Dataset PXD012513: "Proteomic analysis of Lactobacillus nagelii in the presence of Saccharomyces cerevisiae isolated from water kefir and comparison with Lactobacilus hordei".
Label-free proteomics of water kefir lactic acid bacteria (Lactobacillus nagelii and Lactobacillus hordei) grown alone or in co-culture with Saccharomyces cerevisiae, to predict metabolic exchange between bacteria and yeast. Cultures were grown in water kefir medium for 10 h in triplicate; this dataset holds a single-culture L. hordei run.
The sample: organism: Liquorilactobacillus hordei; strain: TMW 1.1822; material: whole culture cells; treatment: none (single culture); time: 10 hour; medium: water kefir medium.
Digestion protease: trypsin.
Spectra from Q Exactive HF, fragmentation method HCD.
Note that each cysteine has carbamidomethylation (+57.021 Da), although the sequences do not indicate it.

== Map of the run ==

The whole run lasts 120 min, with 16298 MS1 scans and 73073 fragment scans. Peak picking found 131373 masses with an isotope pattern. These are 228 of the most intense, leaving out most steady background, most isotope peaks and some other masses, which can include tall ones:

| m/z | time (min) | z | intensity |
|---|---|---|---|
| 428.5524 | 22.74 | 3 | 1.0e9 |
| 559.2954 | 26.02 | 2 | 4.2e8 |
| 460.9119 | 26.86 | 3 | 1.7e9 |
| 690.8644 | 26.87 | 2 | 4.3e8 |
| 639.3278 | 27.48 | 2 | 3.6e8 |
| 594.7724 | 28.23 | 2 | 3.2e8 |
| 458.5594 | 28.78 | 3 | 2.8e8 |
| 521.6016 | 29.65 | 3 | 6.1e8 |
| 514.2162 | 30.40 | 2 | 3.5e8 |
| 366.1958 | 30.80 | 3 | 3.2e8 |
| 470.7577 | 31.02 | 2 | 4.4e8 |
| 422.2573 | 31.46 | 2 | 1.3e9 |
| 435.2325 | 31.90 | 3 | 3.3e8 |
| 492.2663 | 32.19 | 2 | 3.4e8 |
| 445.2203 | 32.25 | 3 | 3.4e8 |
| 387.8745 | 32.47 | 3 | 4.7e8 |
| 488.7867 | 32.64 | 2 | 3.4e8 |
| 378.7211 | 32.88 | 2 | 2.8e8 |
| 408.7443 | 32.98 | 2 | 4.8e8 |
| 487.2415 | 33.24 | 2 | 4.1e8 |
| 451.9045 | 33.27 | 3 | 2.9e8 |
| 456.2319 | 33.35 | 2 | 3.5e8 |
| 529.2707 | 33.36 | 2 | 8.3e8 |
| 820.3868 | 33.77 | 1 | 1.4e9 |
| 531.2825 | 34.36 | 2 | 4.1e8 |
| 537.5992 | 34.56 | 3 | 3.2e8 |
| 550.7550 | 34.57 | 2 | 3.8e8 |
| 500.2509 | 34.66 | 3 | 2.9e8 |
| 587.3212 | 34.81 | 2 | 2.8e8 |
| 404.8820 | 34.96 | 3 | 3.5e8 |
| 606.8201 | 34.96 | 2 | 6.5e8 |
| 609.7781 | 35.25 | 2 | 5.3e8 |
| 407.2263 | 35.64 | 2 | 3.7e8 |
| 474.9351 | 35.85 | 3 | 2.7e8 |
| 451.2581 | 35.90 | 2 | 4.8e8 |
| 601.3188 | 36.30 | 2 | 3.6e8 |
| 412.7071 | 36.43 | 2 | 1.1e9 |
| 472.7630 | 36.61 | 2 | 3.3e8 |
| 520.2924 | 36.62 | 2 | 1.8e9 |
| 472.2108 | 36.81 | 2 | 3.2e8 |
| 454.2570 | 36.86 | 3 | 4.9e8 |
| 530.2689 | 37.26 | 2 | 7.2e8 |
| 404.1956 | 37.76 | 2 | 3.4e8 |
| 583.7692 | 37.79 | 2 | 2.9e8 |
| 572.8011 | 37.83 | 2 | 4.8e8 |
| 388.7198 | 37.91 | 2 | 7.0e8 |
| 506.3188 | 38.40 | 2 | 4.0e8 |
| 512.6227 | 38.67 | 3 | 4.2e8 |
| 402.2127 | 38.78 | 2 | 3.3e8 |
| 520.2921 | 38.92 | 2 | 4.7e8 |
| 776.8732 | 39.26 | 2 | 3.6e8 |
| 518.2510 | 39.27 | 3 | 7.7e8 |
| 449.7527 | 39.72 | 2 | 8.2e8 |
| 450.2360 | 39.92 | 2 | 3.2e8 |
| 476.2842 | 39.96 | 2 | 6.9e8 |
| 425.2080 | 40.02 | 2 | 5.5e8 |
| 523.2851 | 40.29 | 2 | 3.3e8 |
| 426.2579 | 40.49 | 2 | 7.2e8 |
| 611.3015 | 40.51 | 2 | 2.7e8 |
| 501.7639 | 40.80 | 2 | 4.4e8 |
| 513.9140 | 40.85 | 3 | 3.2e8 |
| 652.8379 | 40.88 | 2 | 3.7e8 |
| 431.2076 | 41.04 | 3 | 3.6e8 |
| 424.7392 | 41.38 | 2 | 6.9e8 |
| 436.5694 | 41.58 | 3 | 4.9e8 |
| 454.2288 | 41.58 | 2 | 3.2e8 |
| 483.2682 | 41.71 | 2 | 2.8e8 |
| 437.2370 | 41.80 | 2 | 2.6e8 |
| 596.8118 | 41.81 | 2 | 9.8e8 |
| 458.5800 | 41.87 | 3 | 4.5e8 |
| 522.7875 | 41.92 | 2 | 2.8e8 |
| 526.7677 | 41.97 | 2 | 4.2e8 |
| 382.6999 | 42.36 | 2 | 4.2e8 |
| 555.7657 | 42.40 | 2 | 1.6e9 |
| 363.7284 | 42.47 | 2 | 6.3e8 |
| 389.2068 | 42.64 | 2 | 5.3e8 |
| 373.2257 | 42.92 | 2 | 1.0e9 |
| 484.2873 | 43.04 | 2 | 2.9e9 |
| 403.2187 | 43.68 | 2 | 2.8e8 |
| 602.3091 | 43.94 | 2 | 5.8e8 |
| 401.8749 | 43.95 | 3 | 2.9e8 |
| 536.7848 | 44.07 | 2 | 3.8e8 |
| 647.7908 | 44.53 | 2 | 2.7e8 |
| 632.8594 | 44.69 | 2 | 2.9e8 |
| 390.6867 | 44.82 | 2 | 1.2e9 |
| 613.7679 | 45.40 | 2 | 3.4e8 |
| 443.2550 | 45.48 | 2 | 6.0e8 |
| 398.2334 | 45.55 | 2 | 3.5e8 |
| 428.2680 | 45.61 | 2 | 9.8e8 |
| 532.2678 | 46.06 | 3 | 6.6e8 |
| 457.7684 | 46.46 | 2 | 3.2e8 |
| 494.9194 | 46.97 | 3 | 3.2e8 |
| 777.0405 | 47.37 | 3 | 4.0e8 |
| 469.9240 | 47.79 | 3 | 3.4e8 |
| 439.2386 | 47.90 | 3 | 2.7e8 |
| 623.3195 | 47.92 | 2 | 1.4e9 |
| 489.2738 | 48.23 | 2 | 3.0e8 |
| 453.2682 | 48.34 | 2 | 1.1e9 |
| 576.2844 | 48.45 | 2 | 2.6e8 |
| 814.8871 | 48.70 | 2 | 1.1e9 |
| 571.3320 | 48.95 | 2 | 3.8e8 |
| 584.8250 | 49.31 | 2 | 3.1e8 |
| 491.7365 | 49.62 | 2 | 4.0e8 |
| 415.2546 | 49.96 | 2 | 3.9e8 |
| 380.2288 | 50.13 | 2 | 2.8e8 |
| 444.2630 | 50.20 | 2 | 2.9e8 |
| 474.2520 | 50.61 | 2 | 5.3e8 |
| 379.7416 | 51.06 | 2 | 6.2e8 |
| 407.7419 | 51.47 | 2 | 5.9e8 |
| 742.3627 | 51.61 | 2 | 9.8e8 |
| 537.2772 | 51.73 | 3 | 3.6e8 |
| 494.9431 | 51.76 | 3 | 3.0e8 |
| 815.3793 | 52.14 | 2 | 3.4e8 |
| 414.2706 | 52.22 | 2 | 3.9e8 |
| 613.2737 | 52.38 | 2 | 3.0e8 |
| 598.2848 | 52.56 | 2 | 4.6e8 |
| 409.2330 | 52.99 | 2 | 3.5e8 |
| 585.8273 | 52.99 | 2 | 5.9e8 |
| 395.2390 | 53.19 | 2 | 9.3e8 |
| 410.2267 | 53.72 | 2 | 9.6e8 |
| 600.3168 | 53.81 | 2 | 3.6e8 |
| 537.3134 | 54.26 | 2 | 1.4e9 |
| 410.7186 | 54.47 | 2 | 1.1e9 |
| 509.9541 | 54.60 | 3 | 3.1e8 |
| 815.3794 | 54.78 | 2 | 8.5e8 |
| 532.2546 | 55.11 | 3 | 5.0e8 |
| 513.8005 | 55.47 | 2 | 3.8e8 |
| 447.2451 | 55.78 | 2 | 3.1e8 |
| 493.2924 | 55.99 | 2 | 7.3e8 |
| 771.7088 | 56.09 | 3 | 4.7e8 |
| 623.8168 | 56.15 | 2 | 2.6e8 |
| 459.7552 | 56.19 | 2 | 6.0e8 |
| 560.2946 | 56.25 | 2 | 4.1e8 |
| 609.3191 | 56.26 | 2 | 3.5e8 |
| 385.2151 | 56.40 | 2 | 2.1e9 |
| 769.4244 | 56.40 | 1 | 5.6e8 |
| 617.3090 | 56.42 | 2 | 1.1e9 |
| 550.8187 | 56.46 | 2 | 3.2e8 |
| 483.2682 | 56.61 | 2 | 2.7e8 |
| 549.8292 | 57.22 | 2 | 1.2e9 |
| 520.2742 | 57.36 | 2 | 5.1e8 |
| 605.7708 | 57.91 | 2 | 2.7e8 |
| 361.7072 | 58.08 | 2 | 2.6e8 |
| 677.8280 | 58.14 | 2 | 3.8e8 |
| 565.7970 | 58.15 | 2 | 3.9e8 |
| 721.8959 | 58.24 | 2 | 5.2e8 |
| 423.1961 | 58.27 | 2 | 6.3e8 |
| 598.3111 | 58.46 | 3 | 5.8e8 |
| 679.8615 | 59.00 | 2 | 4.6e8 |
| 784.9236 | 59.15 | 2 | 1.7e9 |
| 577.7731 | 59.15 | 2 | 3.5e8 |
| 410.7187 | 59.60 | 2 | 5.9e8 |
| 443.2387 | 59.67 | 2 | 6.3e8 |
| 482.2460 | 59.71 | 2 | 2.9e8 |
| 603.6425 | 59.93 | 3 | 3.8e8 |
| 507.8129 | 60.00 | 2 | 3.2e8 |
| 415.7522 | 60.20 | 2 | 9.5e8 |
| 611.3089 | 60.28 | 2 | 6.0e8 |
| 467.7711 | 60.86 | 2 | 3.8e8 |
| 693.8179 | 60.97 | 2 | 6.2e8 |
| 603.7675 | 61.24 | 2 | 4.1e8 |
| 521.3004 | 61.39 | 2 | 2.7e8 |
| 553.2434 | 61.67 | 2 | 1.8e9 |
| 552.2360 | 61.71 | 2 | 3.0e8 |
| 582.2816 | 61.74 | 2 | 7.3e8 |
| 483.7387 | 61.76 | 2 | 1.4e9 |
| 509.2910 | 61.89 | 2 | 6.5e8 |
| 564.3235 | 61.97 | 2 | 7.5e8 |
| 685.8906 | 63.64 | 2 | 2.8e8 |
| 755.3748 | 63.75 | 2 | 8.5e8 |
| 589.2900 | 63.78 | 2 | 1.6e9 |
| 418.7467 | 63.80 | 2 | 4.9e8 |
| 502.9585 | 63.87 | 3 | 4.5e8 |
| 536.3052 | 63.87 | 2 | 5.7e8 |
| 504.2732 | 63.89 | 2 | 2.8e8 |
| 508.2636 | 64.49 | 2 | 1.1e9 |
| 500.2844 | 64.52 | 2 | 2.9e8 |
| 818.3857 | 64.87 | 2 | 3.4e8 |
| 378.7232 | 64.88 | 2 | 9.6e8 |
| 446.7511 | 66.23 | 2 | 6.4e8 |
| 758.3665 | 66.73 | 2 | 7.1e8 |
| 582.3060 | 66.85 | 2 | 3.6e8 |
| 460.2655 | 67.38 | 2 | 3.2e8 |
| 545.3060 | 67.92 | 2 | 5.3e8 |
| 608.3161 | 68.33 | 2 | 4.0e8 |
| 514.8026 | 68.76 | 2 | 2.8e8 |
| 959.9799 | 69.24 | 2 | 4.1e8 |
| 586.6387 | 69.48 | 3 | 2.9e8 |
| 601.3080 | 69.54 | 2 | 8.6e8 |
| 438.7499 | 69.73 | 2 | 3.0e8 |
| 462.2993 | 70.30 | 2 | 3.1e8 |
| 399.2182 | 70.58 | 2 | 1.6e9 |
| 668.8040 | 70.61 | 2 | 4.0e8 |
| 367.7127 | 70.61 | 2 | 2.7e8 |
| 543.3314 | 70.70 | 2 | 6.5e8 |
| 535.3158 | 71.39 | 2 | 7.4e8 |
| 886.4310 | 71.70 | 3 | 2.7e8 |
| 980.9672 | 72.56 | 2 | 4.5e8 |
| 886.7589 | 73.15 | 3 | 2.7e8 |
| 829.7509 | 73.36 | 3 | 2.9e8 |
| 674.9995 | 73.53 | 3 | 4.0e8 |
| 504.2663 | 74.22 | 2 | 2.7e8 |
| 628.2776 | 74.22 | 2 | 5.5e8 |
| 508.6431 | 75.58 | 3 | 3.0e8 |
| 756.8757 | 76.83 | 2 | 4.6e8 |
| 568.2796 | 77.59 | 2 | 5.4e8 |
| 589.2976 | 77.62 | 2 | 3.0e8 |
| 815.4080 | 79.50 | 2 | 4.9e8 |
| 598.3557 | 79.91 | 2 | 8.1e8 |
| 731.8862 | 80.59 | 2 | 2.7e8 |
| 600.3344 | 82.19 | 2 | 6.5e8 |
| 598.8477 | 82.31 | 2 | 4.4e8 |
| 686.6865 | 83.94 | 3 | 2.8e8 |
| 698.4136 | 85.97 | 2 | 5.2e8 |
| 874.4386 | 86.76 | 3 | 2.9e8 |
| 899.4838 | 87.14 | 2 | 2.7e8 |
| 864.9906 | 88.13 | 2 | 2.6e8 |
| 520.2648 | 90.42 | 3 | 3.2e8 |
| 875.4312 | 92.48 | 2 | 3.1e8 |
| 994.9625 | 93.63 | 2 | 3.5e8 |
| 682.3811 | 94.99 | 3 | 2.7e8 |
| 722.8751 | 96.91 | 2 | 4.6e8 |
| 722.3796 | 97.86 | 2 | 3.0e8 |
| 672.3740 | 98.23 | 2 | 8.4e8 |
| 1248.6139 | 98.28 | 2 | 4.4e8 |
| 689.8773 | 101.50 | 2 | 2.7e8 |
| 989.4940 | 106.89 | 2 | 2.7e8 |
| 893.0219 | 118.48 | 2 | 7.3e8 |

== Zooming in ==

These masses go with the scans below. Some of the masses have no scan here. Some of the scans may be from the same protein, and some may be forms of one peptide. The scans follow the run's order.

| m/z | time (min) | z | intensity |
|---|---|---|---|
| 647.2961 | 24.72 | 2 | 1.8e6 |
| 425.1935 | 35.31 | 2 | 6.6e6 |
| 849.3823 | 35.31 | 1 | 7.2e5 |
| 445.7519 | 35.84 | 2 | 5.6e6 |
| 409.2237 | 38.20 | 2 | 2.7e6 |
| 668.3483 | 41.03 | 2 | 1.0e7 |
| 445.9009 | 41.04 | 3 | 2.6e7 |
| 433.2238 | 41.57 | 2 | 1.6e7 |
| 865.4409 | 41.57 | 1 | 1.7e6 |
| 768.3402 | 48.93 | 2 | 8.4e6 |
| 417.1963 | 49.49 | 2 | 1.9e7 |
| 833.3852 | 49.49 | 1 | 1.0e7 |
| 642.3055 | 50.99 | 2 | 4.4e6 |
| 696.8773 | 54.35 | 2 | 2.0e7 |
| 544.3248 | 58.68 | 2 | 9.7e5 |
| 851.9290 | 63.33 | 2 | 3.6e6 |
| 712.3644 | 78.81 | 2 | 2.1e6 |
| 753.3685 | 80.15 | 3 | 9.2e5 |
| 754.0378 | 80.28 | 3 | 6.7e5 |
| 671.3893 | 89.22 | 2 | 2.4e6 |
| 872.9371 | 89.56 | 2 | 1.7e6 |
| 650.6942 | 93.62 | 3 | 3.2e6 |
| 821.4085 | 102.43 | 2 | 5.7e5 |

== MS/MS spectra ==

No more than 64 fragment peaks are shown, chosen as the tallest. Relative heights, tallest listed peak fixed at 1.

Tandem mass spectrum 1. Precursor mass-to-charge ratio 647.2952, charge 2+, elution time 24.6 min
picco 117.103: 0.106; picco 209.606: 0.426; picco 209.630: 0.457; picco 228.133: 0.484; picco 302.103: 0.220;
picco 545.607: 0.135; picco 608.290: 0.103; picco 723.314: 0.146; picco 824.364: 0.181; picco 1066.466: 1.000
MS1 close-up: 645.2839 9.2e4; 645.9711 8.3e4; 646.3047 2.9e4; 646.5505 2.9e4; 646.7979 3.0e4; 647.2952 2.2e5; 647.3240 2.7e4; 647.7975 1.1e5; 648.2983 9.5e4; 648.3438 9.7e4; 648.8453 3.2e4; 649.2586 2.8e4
Annotation: 608.29 = y5, 723.31 = y6, 824.36 = y7, 1066.47 = y10, 228.13 = b2
Top candidate: VQGNATDSMQSR
How sure: 90%
Protein: Cardiolipin synthase (BSQ49_04705, A0A3S6QNU8, Liquorilactobacillus hordei)

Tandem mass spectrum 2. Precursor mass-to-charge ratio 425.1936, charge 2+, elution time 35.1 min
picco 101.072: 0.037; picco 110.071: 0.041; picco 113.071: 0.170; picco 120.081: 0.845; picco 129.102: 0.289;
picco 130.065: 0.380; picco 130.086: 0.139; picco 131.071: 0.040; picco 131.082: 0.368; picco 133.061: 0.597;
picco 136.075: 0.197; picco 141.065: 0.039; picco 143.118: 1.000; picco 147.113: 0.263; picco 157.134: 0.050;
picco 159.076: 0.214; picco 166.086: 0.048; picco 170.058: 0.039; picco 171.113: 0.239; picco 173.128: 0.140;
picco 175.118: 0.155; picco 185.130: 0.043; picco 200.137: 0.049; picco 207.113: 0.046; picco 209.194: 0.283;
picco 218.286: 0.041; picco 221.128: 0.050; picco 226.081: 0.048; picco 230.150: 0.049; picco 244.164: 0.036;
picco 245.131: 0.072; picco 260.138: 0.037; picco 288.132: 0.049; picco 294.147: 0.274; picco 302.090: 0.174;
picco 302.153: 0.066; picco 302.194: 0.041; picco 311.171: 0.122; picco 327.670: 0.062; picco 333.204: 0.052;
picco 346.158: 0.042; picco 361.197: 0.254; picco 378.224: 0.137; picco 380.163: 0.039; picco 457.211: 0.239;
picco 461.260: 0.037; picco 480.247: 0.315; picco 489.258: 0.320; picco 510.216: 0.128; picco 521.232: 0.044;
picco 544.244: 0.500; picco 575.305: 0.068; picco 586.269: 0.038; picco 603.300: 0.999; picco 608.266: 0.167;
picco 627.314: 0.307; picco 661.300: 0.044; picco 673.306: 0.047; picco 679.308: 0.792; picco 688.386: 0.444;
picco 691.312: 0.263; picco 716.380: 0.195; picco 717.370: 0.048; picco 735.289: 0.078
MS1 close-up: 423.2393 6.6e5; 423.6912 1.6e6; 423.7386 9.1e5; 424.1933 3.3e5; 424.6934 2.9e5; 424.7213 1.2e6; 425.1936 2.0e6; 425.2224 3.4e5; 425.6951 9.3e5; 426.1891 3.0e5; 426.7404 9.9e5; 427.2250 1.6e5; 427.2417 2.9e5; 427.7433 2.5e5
Annotation: 147.11 = y1, 294.15 = y2, 457.21 = y3, 544.24 = y4, 691.31 = y5, 346.16 = y5²⁺, 159.08 = b2, 129.10 = y1-H2O, 130.09 = y1-NH3, 230.15 = y2-CH4SO, 480.25 = y4-CH4SO, 627.31 = y5-CH4SO, 673.31 = y5-H2O, 141.07 = b2-H2O, 288.13 = b3-H2O, 131.08 = a2, 120.08 = immonium F, 136.08 = immonium Y
Top candidate: GTFSYM[Oxidation]K
How sure: 99%
Protein: Alpha-acetolactate decarboxylase (BSQ49_10250, A0A3Q8CTF9, Liquorilactobacillus hordei)

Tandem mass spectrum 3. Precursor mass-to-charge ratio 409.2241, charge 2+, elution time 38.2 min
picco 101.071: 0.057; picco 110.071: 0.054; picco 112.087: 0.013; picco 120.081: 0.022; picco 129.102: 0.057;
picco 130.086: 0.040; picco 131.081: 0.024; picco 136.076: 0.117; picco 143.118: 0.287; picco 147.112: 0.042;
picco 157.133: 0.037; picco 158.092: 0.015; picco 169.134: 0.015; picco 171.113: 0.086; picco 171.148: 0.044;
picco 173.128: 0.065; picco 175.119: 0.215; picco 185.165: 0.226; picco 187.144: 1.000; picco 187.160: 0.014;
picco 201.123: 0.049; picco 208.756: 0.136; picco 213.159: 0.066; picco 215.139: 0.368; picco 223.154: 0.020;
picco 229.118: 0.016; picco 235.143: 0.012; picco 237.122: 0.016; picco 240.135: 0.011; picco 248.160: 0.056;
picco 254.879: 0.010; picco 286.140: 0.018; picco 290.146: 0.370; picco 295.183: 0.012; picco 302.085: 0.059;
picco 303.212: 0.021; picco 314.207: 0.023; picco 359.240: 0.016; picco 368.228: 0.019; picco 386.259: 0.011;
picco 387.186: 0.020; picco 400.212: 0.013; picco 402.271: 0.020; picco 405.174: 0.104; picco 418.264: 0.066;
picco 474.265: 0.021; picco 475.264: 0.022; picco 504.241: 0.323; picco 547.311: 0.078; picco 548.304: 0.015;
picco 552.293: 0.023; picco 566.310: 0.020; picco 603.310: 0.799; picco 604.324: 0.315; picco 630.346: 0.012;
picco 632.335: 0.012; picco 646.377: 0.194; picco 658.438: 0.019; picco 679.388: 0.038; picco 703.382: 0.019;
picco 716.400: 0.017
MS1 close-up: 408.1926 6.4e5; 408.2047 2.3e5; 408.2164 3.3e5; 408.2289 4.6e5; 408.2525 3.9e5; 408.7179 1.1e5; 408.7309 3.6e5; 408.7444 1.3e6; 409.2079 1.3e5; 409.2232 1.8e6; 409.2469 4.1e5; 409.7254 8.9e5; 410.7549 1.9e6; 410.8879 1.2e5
Annotation: 175.12 = y1, 290.15 = y2, 405.17 = y3, 504.24 = y4, 603.31 = y5, 716.40 = y6, 215.14 = b2, 314.21 = b3, 158.09 = y1-NH3, 187.14 = a2, 185.17 = internal LV-CO, 213.16 = internal LV, 112.09 = immonium R-NH3
Top candidate: TLVVDDR
How sure: 99%
Protein: Cardiolipin synthase (BSQ49_04705, A0A3S6QNU8, Liquorilactobacillus hordei)

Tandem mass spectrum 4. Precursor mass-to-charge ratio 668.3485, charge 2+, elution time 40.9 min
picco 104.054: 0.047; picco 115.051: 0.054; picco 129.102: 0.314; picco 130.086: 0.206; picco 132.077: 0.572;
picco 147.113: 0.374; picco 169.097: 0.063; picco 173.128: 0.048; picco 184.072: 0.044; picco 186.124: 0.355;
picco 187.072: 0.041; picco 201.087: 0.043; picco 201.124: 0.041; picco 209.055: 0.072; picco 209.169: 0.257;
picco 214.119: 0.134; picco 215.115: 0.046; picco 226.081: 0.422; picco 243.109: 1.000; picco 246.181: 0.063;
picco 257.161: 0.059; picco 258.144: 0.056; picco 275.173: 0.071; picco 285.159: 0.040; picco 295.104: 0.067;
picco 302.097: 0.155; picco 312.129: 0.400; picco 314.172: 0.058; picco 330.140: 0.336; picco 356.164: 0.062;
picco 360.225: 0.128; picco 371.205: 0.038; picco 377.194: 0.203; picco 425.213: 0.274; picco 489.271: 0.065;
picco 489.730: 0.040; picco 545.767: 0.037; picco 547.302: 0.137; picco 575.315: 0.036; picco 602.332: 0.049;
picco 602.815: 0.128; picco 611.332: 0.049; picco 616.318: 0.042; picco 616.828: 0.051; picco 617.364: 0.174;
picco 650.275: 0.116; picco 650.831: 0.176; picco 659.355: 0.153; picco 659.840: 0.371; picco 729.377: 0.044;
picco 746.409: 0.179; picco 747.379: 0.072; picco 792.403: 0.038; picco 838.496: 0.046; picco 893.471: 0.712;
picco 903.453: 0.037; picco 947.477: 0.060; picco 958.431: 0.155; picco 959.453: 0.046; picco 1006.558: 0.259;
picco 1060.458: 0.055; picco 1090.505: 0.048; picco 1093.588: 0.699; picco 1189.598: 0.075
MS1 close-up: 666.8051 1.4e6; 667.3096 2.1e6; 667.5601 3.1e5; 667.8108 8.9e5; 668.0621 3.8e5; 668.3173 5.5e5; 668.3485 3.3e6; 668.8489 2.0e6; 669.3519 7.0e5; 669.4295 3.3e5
Annotation: 147.11 = y1, 246.18 = y2, 360.23 = y3, 489.27 = y4, 617.36 = y5, 746.41 = y6, 893.47 = y7, 1006.56 = y8, 1093.59 = y9, 547.30 = y9²⁺, 611.33 = y10²⁺, 243.11 = b2, 330.14 = b3, 1090.51 = b9, 545.77 = b9²⁺, 1189.60 = b10, 129.10 = y1-H2O, 130.09 = y1-NH3, 729.38 = y6-NH3, 602.33 = y10-H2O²⁺, 602.82 = y10-NH3²⁺, 226.08 = b2-NH3, 312.13 = b3-H2O, 425.21 = b4-H2O, 959.45 = b8-NH3, 215.12 = a2, 659.36 = precursor-H2O²⁺, 659.84 = precursor-NH3²⁺, 173.13 = internal SI-CO, 186.12 = internal NV-CO, 201.12 = internal SI, 214.12 = internal NV, 258.14 = internal EK
Top candidate: NQSIFEKENVK
How sure: 99%
Protein: Alpha-acetolactate decarboxylase (BSQ49_10250, A0A3Q8CTF9, Liquorilactobacillus hordei)

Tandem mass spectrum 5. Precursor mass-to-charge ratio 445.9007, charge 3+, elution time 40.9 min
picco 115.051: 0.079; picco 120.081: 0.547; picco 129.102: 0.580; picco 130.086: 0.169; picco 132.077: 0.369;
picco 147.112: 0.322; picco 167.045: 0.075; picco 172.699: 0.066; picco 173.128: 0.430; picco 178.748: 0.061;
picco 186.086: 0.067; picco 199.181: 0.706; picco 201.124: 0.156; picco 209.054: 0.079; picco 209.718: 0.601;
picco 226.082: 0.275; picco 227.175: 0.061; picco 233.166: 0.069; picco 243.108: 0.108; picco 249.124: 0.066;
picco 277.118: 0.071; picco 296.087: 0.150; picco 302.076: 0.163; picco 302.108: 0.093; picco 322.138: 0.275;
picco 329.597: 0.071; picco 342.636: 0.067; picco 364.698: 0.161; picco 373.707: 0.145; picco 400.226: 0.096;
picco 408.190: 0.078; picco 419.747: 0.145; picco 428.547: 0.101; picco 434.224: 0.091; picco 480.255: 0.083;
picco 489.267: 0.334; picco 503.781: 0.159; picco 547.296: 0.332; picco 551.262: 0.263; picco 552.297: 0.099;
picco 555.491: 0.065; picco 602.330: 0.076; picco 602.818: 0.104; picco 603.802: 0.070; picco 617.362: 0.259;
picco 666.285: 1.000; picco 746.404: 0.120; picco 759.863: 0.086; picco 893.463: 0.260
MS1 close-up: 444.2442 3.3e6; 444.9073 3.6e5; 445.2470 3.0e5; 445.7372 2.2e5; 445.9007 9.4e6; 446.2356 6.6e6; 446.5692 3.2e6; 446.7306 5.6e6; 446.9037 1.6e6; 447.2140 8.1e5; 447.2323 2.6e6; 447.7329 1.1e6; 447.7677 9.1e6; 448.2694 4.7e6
Same neutral mass as scan 4, in a different charge state and at about the same time. Recurring here: scan 4's b2, y1, y4, y5, y6, y7 and y9²⁺.
Annotation: 147.11 = y1, 489.27 = y4, 617.36 = y5, 746.40 = y6, 373.71 = y6²⁺, 893.46 = y7, 503.78 = y8²⁺, 547.30 = y9²⁺, 243.11 = b2, 129.10 = y1-H2O, 130.09 = y1-NH3, 364.70 = y6-H2O²⁺, 602.82 = y10-NH3²⁺, 226.08 = b2-NH3, 120.08 = immonium F
Top candidate: NQSIFEKENVK
How sure: 99%
Protein: Alpha-acetolactate decarboxylase (BSQ49_10250, A0A3Q8CTF9, Liquorilactobacillus hordei)

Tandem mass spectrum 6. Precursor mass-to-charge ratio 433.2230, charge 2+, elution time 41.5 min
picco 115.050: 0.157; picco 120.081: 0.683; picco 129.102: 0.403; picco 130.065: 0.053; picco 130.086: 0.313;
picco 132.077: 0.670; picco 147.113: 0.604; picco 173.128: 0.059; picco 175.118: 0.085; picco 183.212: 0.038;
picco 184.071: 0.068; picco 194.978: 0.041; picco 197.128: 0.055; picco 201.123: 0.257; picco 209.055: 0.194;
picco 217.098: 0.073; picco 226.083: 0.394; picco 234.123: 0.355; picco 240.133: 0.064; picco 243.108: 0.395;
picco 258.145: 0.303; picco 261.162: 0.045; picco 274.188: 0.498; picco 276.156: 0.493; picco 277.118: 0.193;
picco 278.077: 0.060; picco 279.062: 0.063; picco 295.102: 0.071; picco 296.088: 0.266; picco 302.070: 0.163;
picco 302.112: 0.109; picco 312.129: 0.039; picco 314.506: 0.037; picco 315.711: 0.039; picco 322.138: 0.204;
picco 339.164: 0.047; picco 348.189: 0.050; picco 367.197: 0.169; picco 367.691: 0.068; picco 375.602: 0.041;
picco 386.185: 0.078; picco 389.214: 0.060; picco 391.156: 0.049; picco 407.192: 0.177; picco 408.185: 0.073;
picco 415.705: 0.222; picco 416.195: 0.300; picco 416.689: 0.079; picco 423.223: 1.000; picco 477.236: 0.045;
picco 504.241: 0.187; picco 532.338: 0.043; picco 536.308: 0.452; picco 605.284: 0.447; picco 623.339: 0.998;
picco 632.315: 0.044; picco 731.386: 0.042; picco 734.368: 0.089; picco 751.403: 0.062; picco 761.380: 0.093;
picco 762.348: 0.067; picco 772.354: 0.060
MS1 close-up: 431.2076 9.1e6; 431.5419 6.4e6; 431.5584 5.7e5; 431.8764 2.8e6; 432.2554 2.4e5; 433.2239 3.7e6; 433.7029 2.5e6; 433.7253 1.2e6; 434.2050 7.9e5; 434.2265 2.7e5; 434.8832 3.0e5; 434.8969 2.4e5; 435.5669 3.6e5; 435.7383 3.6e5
Against scan 5, the neutral mass is about 470.25 Da lighter. Recurring here: that scan's b2 and y1. Moved by the same mass: scan 5's y6 to 276.16 (y2 here), y7 to 423.22 (y3 here).
Annotation: 147.11 = y1, 276.16 = y2, 423.22 = y3, 536.31 = y4, 623.34 = y5, 751.40 = y6, 243.11 = b2, 129.10 = y1-H2O, 130.09 = y1-NH3, 258.15 = y2-H2O, 734.37 = y6-NH3, 367.20 = y6-H2O²⁺, 367.69 = y6-NH3²⁺, 226.08 = b2-NH3, 312.13 = b3-H2O, 173.13 = internal SI-CO, 201.12 = internal SI, 261.16 = internal IF, 277.12 = internal FE, 348.19 = internal SIF, 477.24 = internal SIFE, 120.08 = immonium F
Top candidate: NQSIFEK
How sure: 99%
Protein: Alpha-acetolactate decarboxylase (BSQ49_10250, A0A3Q8CTF9, Liquorilactobacillus hordei)

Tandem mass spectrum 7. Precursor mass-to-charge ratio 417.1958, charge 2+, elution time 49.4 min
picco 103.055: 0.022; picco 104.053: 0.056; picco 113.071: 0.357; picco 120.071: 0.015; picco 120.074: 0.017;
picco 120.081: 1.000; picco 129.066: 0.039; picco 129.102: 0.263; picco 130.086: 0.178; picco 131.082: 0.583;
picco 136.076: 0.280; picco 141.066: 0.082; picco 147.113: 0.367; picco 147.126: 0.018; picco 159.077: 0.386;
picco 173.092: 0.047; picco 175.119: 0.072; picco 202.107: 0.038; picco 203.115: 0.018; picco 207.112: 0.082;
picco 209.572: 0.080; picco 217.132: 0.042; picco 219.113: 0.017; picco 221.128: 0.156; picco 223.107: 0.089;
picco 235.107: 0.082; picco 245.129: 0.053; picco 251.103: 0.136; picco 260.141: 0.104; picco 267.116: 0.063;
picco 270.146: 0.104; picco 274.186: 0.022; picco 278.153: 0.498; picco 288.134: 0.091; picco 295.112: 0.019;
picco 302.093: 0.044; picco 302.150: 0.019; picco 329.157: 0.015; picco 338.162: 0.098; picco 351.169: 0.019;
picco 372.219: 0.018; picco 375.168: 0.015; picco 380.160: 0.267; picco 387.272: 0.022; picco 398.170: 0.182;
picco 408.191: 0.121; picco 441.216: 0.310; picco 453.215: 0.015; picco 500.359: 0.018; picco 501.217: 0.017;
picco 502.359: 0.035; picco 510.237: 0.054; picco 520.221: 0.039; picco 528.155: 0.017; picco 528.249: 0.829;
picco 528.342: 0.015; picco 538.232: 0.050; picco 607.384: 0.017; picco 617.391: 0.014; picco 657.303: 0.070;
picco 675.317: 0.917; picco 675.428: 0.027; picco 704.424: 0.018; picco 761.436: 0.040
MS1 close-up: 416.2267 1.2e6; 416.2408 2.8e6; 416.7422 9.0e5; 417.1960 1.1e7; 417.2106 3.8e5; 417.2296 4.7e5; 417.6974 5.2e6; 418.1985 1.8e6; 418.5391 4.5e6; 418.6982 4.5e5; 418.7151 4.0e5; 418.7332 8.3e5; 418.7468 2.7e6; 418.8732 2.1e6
Compared with scan 2, the neutral mass is about 16.00 Da lighter. The peaks in common include that scan's b2 and y1. Moved by the same mass, divided by the ion's charge: scan 2's y2 to 278.15, y3 to 441.22, y4 to 528.25, y5 to 675.32, y5²⁺ to 338.16.
Annotation: 147.11 = y1, 278.15 = y2, 441.22 = y3, 528.25 = y4, 675.32 = y5, 338.16 = y5²⁺, 159.08 = b2, 129.10 = y1-H2O, 130.09 = y1-NH3, 260.14 = y2-H2O, 510.24 = y4-H2O, 657.30 = y5-H2O, 329.16 = y5-H2O²⁺, 141.07 = b2-H2O, 288.13 = b3-H2O, 375.17 = b4-H2O, 538.23 = b5-H2O, 131.08 = a2, 408.19 = precursor-H2O²⁺, 207.11 = internal FS-CO, 223.11 = internal SY-CO, 235.11 = internal FS, 251.10 = internal SY, 267.12 = internal YM-CO, 295.11 = internal YM, 380.16 = internal FSY-H2O, 398.17 = internal FSY, 104.05 = immonium M, 120.08 = immonium F, 136.08 = immonium Y
Top candidate: GTFSYMK
How sure: 99%
Protein: Alpha-acetolactate decarboxylase (BSQ49_10250, A0A3Q8CTF9, Liquorilactobacillus hordei)

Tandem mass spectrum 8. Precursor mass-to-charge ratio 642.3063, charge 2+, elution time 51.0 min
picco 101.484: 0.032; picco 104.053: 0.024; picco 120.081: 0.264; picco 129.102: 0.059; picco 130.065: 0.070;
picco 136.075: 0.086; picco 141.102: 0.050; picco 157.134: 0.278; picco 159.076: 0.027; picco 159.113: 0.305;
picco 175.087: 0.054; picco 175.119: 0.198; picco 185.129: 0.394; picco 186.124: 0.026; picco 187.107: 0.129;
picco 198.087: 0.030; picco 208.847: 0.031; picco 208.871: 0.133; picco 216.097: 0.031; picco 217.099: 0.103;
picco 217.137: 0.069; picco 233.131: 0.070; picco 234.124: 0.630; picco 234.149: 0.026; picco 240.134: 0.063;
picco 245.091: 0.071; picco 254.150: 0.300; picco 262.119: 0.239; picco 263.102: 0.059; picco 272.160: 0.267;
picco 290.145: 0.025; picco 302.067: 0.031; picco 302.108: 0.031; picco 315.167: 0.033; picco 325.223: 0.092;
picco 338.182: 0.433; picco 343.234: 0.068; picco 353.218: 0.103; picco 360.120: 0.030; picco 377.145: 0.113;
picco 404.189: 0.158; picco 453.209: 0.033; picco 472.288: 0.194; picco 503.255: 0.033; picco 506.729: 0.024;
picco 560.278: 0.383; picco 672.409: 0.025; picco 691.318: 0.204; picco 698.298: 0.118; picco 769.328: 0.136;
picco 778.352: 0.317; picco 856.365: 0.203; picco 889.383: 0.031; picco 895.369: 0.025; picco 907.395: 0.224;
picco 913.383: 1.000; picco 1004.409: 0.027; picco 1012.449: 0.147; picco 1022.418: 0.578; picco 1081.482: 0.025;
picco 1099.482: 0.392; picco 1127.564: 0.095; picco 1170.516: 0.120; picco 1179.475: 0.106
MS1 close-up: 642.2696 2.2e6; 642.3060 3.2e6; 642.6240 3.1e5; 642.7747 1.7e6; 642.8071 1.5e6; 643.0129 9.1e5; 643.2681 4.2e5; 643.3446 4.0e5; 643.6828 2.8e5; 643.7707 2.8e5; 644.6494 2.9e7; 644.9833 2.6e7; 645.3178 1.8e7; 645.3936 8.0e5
Annotation: 175.12 = y1, 338.18 = y2, 453.21 = y3, 698.30 = y5, 769.33 = y6, 856.37 = y7, 913.38 = y8, 1012.45 = y9, 506.73 = y9²⁺, 1099.48 = y10, 1170.52 = y11, 185.13 = b2, 272.16 = b3, 895.37 = y8-H2O, 1081.48 = y10-H2O, 254.15 = b3-H2O, 353.22 = b4-H2O, 157.13 = a2, 159.08 = internal AS, 159.11 = internal SV-CO, 187.11 = internal SV, 198.09 = internal GSA-H2O, 216.10 = internal GSA, 315.17 = internal ASVG, 104.05 = immonium M, 136.08 = immonium Y
Top candidate: IASVGSANMDYR
How sure: 99%
Protein: Cardiolipin synthase (BSQ49_04705, A0A3S6QNU8, Liquorilactobacillus hordei)
Probable co-eluting peptide: NFDESMGVNDR [z=2] - 262.12 = b2, 290.15 = y2, 377.15 = b3, 404.19 = y3, 503.26 = y4, 560.28 = y5, 691.32 = y6, 778.35 = y7, 907.40 = y8, 1022.42 = y9

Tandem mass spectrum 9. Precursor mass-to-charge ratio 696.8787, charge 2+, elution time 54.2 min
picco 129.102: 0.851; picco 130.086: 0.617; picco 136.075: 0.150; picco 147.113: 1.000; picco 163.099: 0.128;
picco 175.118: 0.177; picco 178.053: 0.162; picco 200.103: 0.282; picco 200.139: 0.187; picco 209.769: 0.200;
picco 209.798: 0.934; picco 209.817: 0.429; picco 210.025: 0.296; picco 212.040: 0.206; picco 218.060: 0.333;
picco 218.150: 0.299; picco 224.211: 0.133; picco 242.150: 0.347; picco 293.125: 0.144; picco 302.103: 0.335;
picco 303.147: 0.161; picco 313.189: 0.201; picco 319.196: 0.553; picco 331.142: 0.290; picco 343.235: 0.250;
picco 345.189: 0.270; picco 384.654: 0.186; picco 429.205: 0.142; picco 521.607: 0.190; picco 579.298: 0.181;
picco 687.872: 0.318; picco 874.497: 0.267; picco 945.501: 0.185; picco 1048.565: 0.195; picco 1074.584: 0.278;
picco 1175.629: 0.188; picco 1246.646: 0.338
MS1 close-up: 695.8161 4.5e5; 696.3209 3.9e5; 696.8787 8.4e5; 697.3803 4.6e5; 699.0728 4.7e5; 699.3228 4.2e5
Annotation: 147.11 = y1, 218.15 = y2, 319.20 = y3, 1048.57 = y10, 345.19 = b3, 945.50 = b9, 1246.65 = b12, 129.10 = y1-H2O, 130.09 = y1-NH3, 200.14 = y2-H2O, 579.30 = b11-H2O²⁺, 687.87 = precursor-H2O²⁺
Top candidate: STRPFATLAETAK
How sure: 90%
Protein: Alpha-acetolactate decarboxylase (BSQ49_10250, A0A3Q8CTF9, Liquorilactobacillus hordei)

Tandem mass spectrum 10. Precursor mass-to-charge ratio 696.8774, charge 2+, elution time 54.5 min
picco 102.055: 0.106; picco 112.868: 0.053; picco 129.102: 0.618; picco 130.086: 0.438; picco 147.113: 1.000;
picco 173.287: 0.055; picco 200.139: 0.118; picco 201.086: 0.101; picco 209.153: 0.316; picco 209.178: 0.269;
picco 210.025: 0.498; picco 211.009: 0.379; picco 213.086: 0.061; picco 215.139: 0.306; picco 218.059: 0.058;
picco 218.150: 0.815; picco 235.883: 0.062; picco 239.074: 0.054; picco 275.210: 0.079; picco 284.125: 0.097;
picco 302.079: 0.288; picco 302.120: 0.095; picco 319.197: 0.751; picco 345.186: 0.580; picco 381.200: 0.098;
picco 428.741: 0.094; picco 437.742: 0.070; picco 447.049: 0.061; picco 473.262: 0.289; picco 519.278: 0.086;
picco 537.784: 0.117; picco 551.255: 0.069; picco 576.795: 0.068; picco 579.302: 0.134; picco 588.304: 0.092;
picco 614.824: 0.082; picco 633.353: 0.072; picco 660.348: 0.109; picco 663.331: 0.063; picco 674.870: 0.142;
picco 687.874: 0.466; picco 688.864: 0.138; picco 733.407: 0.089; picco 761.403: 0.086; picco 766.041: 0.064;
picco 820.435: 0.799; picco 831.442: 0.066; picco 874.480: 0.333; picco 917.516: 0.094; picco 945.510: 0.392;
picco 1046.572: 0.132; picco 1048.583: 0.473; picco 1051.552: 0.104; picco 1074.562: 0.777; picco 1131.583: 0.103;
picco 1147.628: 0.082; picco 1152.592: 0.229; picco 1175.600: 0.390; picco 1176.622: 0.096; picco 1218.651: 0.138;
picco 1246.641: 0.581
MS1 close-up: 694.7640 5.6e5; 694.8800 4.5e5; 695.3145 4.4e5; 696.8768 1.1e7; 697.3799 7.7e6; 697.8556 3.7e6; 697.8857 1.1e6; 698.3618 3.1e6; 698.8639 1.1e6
Same precursor as scan 9 and at about the same time. The peaks in common include scan 9's b3, b9, b12, y1, y2, y3 and y10.
Annotation: 147.11 = y1, 218.15 = y2, 319.20 = y3, 519.28 = y5, 733.41 = y7, 1048.58 = y10, 345.19 = b3, 660.35 = b6, 761.40 = b7, 381.20 = b7²⁺, 874.48 = b8, 437.74 = b8²⁺, 945.51 = b9, 473.26 = b9²⁺, 1074.56 = b10, 537.78 = b10²⁺, 1175.60 = b11, 588.30 = b11²⁺, 1246.64 = b12, 129.10 = y1-H2O, 130.09 = y1-NH3, 200.14 = y2-H2O, 428.74 = b8-H2O²⁺, 579.30 = b11-H2O²⁺, 614.82 = b12-H2O²⁺, 917.52 = a9, 1218.65 = a12, 687.87 = precursor-H2O²⁺, 201.09 = internal AE, 215.14 = internal TL, 102.06 = immonium E
Top candidate: STRPFATLAETAK
How sure: 99%
Protein: Alpha-acetolactate decarboxylase (BSQ49_10250, A0A3Q8CTF9, Liquorilactobacillus hordei)

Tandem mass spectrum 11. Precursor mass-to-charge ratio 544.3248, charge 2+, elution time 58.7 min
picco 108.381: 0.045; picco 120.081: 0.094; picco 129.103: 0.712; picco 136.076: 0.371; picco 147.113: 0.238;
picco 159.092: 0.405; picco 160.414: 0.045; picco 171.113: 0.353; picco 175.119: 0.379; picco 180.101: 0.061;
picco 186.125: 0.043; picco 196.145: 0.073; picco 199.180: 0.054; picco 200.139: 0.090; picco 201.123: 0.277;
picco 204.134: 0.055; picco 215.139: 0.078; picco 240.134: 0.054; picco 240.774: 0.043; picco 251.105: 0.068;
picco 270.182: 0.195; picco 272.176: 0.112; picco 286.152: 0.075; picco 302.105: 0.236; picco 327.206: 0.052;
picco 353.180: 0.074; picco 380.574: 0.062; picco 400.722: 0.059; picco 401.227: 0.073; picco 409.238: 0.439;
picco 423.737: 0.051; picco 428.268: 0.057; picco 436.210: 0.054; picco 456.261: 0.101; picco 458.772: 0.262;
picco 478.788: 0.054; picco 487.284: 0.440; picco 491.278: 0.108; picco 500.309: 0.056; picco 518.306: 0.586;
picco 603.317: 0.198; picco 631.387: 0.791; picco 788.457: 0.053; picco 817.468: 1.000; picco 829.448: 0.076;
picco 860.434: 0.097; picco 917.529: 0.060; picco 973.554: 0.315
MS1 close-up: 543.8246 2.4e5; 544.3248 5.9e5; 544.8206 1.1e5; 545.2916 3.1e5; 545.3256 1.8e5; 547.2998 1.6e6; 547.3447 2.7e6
Annotation: none made
Top candidate: unknown
Seems to contain ions of: IGVWLTNKR [z=2] - 171.11 = b2, 175.12 = y1, 270.18 = b3, 456.26 = b4, 518.31 = y4, 631.39 = y5, 817.47 = y6, 973.55 = y8

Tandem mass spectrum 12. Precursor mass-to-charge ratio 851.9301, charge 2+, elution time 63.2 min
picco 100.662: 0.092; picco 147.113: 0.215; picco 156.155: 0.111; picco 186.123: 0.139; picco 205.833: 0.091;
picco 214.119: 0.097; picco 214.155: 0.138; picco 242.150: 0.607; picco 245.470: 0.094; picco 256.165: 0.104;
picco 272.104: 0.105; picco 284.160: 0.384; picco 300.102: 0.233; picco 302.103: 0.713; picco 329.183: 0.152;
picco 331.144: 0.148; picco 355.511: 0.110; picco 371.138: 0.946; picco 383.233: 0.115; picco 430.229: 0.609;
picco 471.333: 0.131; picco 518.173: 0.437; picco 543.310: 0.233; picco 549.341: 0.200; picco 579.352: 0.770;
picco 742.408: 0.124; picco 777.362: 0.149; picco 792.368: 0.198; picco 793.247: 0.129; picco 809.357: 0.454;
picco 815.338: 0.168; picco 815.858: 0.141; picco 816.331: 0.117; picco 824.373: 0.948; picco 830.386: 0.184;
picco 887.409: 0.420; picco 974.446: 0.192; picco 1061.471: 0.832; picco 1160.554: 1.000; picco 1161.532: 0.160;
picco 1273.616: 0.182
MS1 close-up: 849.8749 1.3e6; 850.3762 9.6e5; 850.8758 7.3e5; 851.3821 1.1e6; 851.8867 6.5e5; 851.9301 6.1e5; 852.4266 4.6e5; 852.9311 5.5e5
Annotation: 147.11 = y1, 830.39 = y7, 887.41 = y8, 974.45 = y9, 1061.47 = y10, 1160.55 = y11, 1273.62 = y12, 430.23 = b4, 543.31 = b5, 284.16 = b3-H2O, 329.18 = internal SIQ
Top candidate: TSIQIVSSGPDNDIEK
How sure: 90%
Protein: Cardiolipin synthase (BSQ49_04705, A0A3S6QNU8, Liquorilactobacillus hordei)

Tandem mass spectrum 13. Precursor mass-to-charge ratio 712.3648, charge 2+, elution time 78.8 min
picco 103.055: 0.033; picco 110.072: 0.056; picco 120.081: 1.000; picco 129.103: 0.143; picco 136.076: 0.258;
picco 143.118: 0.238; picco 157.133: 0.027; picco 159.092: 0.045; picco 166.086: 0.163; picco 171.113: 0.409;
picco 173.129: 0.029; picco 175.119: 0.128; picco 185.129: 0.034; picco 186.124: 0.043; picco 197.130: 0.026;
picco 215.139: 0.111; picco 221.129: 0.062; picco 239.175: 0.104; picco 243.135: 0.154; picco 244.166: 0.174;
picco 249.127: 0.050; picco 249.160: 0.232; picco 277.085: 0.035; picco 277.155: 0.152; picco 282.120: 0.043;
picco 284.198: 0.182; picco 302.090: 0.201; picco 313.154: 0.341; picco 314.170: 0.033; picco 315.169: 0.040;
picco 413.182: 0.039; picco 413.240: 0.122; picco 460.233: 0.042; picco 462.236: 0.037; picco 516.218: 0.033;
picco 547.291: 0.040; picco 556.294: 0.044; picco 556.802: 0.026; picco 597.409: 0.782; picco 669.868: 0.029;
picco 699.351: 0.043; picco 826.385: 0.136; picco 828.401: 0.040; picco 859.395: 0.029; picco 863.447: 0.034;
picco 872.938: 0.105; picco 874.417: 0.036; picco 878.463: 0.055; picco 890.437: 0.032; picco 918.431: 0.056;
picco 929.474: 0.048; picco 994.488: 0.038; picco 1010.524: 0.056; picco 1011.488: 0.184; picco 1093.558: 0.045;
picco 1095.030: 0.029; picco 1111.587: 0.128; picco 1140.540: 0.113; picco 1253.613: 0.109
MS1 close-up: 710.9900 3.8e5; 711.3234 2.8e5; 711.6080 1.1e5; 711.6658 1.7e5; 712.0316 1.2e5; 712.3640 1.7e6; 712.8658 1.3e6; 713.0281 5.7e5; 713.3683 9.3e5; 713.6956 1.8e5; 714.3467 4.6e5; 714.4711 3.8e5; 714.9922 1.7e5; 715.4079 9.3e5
Annotation: 166.09 = y1, 313.15 = y2, 826.39 = y7, 1011.49 = y9, 1140.54 = y10, 1253.61 = y11, 171.11 = b2, 284.20 = b3, 413.24 = b4, 1010.52 = b10, 1111.59 = b11, 556.29 = b11²⁺, 878.46 = b9-H2O, 1093.56 = b11-H2O, 547.29 = b11-H2O²⁺, 143.12 = a2, 157.13 = internal AL-CO, 185.13 = internal AL, 186.12 = internal GK, 215.14 = internal LE-CO, 243.14 = internal LE, 314.17 = internal ALE, 315.17 = internal EGK, 120.08 = immonium F
Top candidate: VALEGKPNSNTFF
How sure: 99%
Protein: Alpha-acetolactate decarboxylase (BSQ49_10250, A0A3Q8CTF9, Liquorilactobacillus hordei)

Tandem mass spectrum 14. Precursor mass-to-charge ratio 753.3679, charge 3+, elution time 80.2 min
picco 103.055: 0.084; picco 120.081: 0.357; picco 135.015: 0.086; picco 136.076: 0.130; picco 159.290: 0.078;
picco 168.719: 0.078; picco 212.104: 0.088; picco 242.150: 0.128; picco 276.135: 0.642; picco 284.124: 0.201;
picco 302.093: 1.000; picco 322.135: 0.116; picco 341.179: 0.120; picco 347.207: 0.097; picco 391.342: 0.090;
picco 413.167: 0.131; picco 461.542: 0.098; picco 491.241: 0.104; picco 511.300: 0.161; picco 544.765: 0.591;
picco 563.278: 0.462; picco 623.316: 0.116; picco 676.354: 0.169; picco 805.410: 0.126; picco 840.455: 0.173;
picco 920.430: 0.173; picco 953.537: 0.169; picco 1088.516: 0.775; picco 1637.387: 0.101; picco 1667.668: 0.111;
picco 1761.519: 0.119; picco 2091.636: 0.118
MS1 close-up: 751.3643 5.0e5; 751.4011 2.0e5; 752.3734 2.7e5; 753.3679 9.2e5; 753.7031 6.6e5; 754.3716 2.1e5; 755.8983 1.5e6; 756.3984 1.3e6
Annotation: 347.21 = y3, 563.28 = y5, 676.35 = y6, 805.41 = y7, 920.43 = y8, 1088.52 = y10, 544.77 = y10²⁺, 284.12 = internal PAD, 413.17 = internal PADE
Top candidate: EQWNEKELLPADEITDTAR
How sure: 90%
Protein: Cardiolipin synthase (BSQ49_04705, A0A3S6QNU8, Liquorilactobacillus hordei)

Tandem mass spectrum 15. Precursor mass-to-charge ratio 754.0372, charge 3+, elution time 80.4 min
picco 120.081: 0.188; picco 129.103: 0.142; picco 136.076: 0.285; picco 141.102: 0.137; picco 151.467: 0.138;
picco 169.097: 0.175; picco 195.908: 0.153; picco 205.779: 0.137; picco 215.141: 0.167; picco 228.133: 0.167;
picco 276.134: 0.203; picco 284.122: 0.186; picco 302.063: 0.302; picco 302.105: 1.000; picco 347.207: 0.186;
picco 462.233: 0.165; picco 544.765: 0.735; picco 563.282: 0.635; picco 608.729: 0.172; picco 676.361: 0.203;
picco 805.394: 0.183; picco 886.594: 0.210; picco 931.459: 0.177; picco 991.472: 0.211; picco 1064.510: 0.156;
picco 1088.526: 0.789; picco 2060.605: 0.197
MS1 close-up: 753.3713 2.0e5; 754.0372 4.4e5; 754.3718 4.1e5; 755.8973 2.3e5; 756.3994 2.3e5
Annotation: 347.21 = y3, 462.23 = y4, 563.28 = y5, 676.36 = y6, 805.39 = y7, 991.47 = y9, 1088.53 = y10, 544.77 = y10²⁺, 141.10 = internal PA-CO, 169.10 = internal PA, 215.14 = internal IT, 284.12 = internal PAD
Top candidate: EQWNEKELLPADEITDTAR as its M+2 isotope
How sure: 85%
Other possibilities: anything else, probability 15%
Protein: Cardiolipin synthase (BSQ49_04705, A0A3S6QNU8, Liquorilactobacillus hordei)

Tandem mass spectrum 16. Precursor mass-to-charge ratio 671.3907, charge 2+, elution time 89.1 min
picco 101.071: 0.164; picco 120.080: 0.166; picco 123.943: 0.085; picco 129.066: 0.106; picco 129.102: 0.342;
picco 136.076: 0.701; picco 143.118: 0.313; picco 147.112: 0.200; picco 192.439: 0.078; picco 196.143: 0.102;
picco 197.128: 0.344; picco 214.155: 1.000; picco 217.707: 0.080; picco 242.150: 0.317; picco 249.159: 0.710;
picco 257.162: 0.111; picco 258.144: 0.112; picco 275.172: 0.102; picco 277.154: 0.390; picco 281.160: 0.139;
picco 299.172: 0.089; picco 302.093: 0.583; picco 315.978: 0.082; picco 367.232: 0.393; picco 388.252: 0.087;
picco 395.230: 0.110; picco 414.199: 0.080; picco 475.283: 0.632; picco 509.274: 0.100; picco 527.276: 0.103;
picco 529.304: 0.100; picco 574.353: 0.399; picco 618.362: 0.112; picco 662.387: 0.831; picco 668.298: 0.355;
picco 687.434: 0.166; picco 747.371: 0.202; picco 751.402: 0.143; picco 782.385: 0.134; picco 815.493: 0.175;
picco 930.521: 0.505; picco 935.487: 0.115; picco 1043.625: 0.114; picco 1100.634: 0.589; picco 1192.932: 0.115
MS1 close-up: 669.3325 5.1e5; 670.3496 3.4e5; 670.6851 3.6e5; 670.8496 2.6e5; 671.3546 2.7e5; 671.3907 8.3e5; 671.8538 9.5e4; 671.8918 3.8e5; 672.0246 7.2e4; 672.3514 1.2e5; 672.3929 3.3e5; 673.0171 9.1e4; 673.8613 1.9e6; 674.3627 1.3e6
Annotation: 147.11 = y1, 275.17 = y2, 388.25 = y3, 475.28 = y4, 574.35 = y5, 687.43 = y6, 815.49 = y7, 930.52 = y8, 1043.63 = y9, 1100.63 = y10, 242.15 = b2, 299.17 = b3, 527.28 = b5, 129.10 = y1-H2O, 257.16 = y2-H2O, 258.14 = y2-NH3, 281.16 = b3-H2O, 395.23 = b4-NH3, 509.27 = b5-H2O, 751.40 = b7-NH3, 101.07 = a1, 214.16 = a2, 662.39 = precursor-H2O²⁺, 414.20 = internal GIDQ
Top candidate: QIGIDQLVSLQK
How sure: 99%
Protein: Cardiolipin synthase (BSQ49_04705, A0A3S6QNU8, Liquorilactobacillus hordei)

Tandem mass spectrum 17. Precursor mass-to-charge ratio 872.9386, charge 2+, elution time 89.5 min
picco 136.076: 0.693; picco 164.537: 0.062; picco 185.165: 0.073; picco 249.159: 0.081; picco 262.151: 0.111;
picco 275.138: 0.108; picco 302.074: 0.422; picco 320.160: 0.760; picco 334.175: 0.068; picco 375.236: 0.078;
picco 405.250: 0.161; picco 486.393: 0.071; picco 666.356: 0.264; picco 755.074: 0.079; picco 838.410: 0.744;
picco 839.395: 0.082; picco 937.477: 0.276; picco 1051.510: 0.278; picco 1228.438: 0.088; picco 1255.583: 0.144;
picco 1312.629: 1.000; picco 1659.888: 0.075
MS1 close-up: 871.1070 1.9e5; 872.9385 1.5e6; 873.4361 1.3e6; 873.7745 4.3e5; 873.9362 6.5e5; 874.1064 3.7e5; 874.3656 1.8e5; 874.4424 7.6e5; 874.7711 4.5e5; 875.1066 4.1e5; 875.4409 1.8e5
Annotation: 262.15 = y2, 375.24 = y3, 666.36 = y5, 838.41 = y7, 937.48 = y8, 1051.51 = y9, 1255.58 = y11, 1312.63 = y12, 320.16 = b3, 334.18 = internal GYI, 136.08 = immonium Y
Top candidate: VGYIGGFNVGDQYLSR
How sure: 99%
Protein: Cardiolipin synthase (BSQ49_04705, A0A3S6QNU8, Liquorilactobacillus hordei)

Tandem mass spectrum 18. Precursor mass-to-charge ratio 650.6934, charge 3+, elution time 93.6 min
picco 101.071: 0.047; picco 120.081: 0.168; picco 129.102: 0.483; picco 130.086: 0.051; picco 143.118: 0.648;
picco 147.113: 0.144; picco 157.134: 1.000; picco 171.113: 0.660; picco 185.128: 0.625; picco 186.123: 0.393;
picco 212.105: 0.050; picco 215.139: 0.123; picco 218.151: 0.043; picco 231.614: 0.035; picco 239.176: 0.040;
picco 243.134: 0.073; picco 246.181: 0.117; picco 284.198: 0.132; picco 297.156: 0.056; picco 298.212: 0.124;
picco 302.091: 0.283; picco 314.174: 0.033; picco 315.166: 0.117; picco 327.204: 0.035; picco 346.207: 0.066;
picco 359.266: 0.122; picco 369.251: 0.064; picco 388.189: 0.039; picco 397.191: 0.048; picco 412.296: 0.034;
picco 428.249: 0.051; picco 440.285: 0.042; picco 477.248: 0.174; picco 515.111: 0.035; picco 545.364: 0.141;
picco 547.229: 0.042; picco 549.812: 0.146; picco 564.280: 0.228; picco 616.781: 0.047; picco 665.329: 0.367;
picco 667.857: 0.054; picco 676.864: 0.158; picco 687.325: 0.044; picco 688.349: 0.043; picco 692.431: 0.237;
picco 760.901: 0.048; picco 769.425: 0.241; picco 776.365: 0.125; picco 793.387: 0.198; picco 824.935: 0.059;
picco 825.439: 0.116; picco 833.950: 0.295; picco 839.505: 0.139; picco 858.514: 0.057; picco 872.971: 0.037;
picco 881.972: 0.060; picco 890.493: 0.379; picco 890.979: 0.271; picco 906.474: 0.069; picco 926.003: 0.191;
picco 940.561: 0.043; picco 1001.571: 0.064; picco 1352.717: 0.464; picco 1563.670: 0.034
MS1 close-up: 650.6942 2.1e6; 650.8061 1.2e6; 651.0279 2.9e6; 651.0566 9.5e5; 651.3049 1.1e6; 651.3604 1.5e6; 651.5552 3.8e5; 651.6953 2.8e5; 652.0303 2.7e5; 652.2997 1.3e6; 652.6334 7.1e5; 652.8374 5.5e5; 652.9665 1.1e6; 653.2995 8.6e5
Against scan 13, the neutral mass is about 526.34 Da heavier. Shared peaks include that scan's b2 and b3. Shifted by that mass: that scan's y1 to 692.43 (y6 here), y2 to 839.51 (y7 here), y7 to 1352.72 (y12 here).
Annotation: 147.11 = y1, 246.18 = y2, 359.27 = y3, 545.36 = y5, 692.43 = y6, 839.51 = y7, 940.56 = y8, 1352.72 = y12, 676.86 = y12²⁺, 769.43 = y14²⁺, 833.95 = y15²⁺, 890.49 = y16²⁺, 926.00 = y17²⁺, 171.11 = b2, 284.20 = b3, 129.10 = y1-H2O, 130.09 = y1-NH3, 667.86 = y12-H2O²⁺, 760.90 = y14-NH3²⁺, 824.94 = y15-H2O²⁺, 825.44 = y15-NH3²⁺, 881.97 = y16-NH3²⁺, 143.12 = a2, 157.13 = internal AL-CO, 185.13 = internal AL, 186.12 = internal GK, 212.11 = internal PN, 215.14 = internal LE-CO, 243.13 = internal LE, 297.16 = internal EGK-H2O, 314.17 = internal ALE, 315.17 = internal EGK, 428.25 = internal LEGK, 120.08 = immonium F
Top candidate: VALEGKPNSNTFFSVLVK
How sure: 99%
Protein: Alpha-acetolactate decarboxylase (BSQ49_10250, A0A3Q8CTF9, Liquorilactobacillus hordei)

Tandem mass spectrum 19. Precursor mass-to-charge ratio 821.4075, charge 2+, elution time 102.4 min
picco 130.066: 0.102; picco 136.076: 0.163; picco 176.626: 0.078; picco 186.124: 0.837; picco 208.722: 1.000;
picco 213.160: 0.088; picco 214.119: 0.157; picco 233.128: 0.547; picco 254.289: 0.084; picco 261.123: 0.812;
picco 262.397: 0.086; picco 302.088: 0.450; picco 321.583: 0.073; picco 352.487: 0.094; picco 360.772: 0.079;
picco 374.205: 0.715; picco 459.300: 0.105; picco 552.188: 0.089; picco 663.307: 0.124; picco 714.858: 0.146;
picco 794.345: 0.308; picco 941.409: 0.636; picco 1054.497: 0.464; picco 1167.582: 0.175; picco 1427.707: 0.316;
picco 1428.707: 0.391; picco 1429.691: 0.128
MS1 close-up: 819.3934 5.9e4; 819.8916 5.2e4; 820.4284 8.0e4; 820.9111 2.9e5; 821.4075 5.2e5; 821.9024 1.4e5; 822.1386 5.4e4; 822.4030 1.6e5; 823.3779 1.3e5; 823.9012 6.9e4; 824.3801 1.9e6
Annotation: none made
Top candidate: unknown

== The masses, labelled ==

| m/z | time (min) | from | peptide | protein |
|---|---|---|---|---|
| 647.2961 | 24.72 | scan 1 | VQGNATDSMQSR | Cardiolipin synthase (A0A3S6QNU8) |
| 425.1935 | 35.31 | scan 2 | GTFSYM[Oxidation]K | Alpha-acetolactate decarboxylase (A0A3Q8CTF9) |
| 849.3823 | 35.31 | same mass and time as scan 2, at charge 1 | GTFSYM[Oxidation]K | Alpha-acetolactate decarboxylase (A0A3Q8CTF9) |
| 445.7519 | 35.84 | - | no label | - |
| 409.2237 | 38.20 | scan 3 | TLVVDDR | Cardiolipin synthase (A0A3S6QNU8) |
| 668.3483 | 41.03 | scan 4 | NQSIFEKENVK | Alpha-acetolactate decarboxylase (A0A3Q8CTF9) |
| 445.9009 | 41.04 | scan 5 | NQSIFEKENVK | Alpha-acetolactate decarboxylase (A0A3Q8CTF9) |
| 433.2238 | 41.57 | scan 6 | NQSIFEK | Alpha-acetolactate decarboxylase (A0A3Q8CTF9) |
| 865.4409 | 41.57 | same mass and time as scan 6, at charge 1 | NQSIFEK | Alpha-acetolactate decarboxylase (A0A3Q8CTF9) |
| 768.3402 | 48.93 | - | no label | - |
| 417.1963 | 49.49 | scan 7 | GTFSYMK | Alpha-acetolactate decarboxylase (A0A3Q8CTF9) |
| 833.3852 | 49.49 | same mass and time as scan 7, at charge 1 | GTFSYMK | Alpha-acetolactate decarboxylase (A0A3Q8CTF9) |
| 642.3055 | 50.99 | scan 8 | IASVGSANMDYR | Cardiolipin synthase (A0A3S6QNU8) |
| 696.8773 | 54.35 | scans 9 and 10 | STRPFATLAETAK | Alpha-acetolactate decarboxylase (A0A3Q8CTF9) |
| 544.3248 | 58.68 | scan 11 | no label | - |
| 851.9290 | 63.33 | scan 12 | TSIQIVSSGPDNDIEK | Cardiolipin synthase (A0A3S6QNU8) |
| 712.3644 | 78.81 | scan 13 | VALEGKPNSNTFF | Alpha-acetolactate decarboxylase (A0A3Q8CTF9) |
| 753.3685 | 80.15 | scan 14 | EQWNEKELLPADEITDTAR | Cardiolipin synthase (A0A3S6QNU8) |
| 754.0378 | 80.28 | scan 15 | EQWNEKELLPADEITDTAR as its M+2 isotope | Cardiolipin synthase (A0A3S6QNU8) |
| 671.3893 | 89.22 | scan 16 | QIGIDQLVSLQK | Cardiolipin synthase (A0A3S6QNU8) |
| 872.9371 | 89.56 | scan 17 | VGYIGGFNVGDQYLSR | Cardiolipin synthase (A0A3S6QNU8) |
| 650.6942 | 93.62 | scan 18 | VALEGKPNSNTFFSVLVK | Alpha-acetolactate decarboxylase (A0A3Q8CTF9) |
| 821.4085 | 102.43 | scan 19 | no label | - |

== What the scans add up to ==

- Scans 1, 3, 8, 12, 14, 15, 16 and 17: 7 peptides of Cardiolipin synthase (BSQ49_04705, A0A3S6QNU8, Liquorilactobacillus hordei). These scans cover residues 71-101, 232-247, 261-272, 303-318 and 404-422 of its 483 residues.
- Scans 2, 4, 5, 6, 7, 9, 10, 13 and 18: 6 peptides of Alpha-acetolactate decarboxylase (BSQ49_10250, A0A3Q8CTF9, Liquorilactobacillus hordei). These scans cover residues 100-124 and 131-154 of its 236 residues.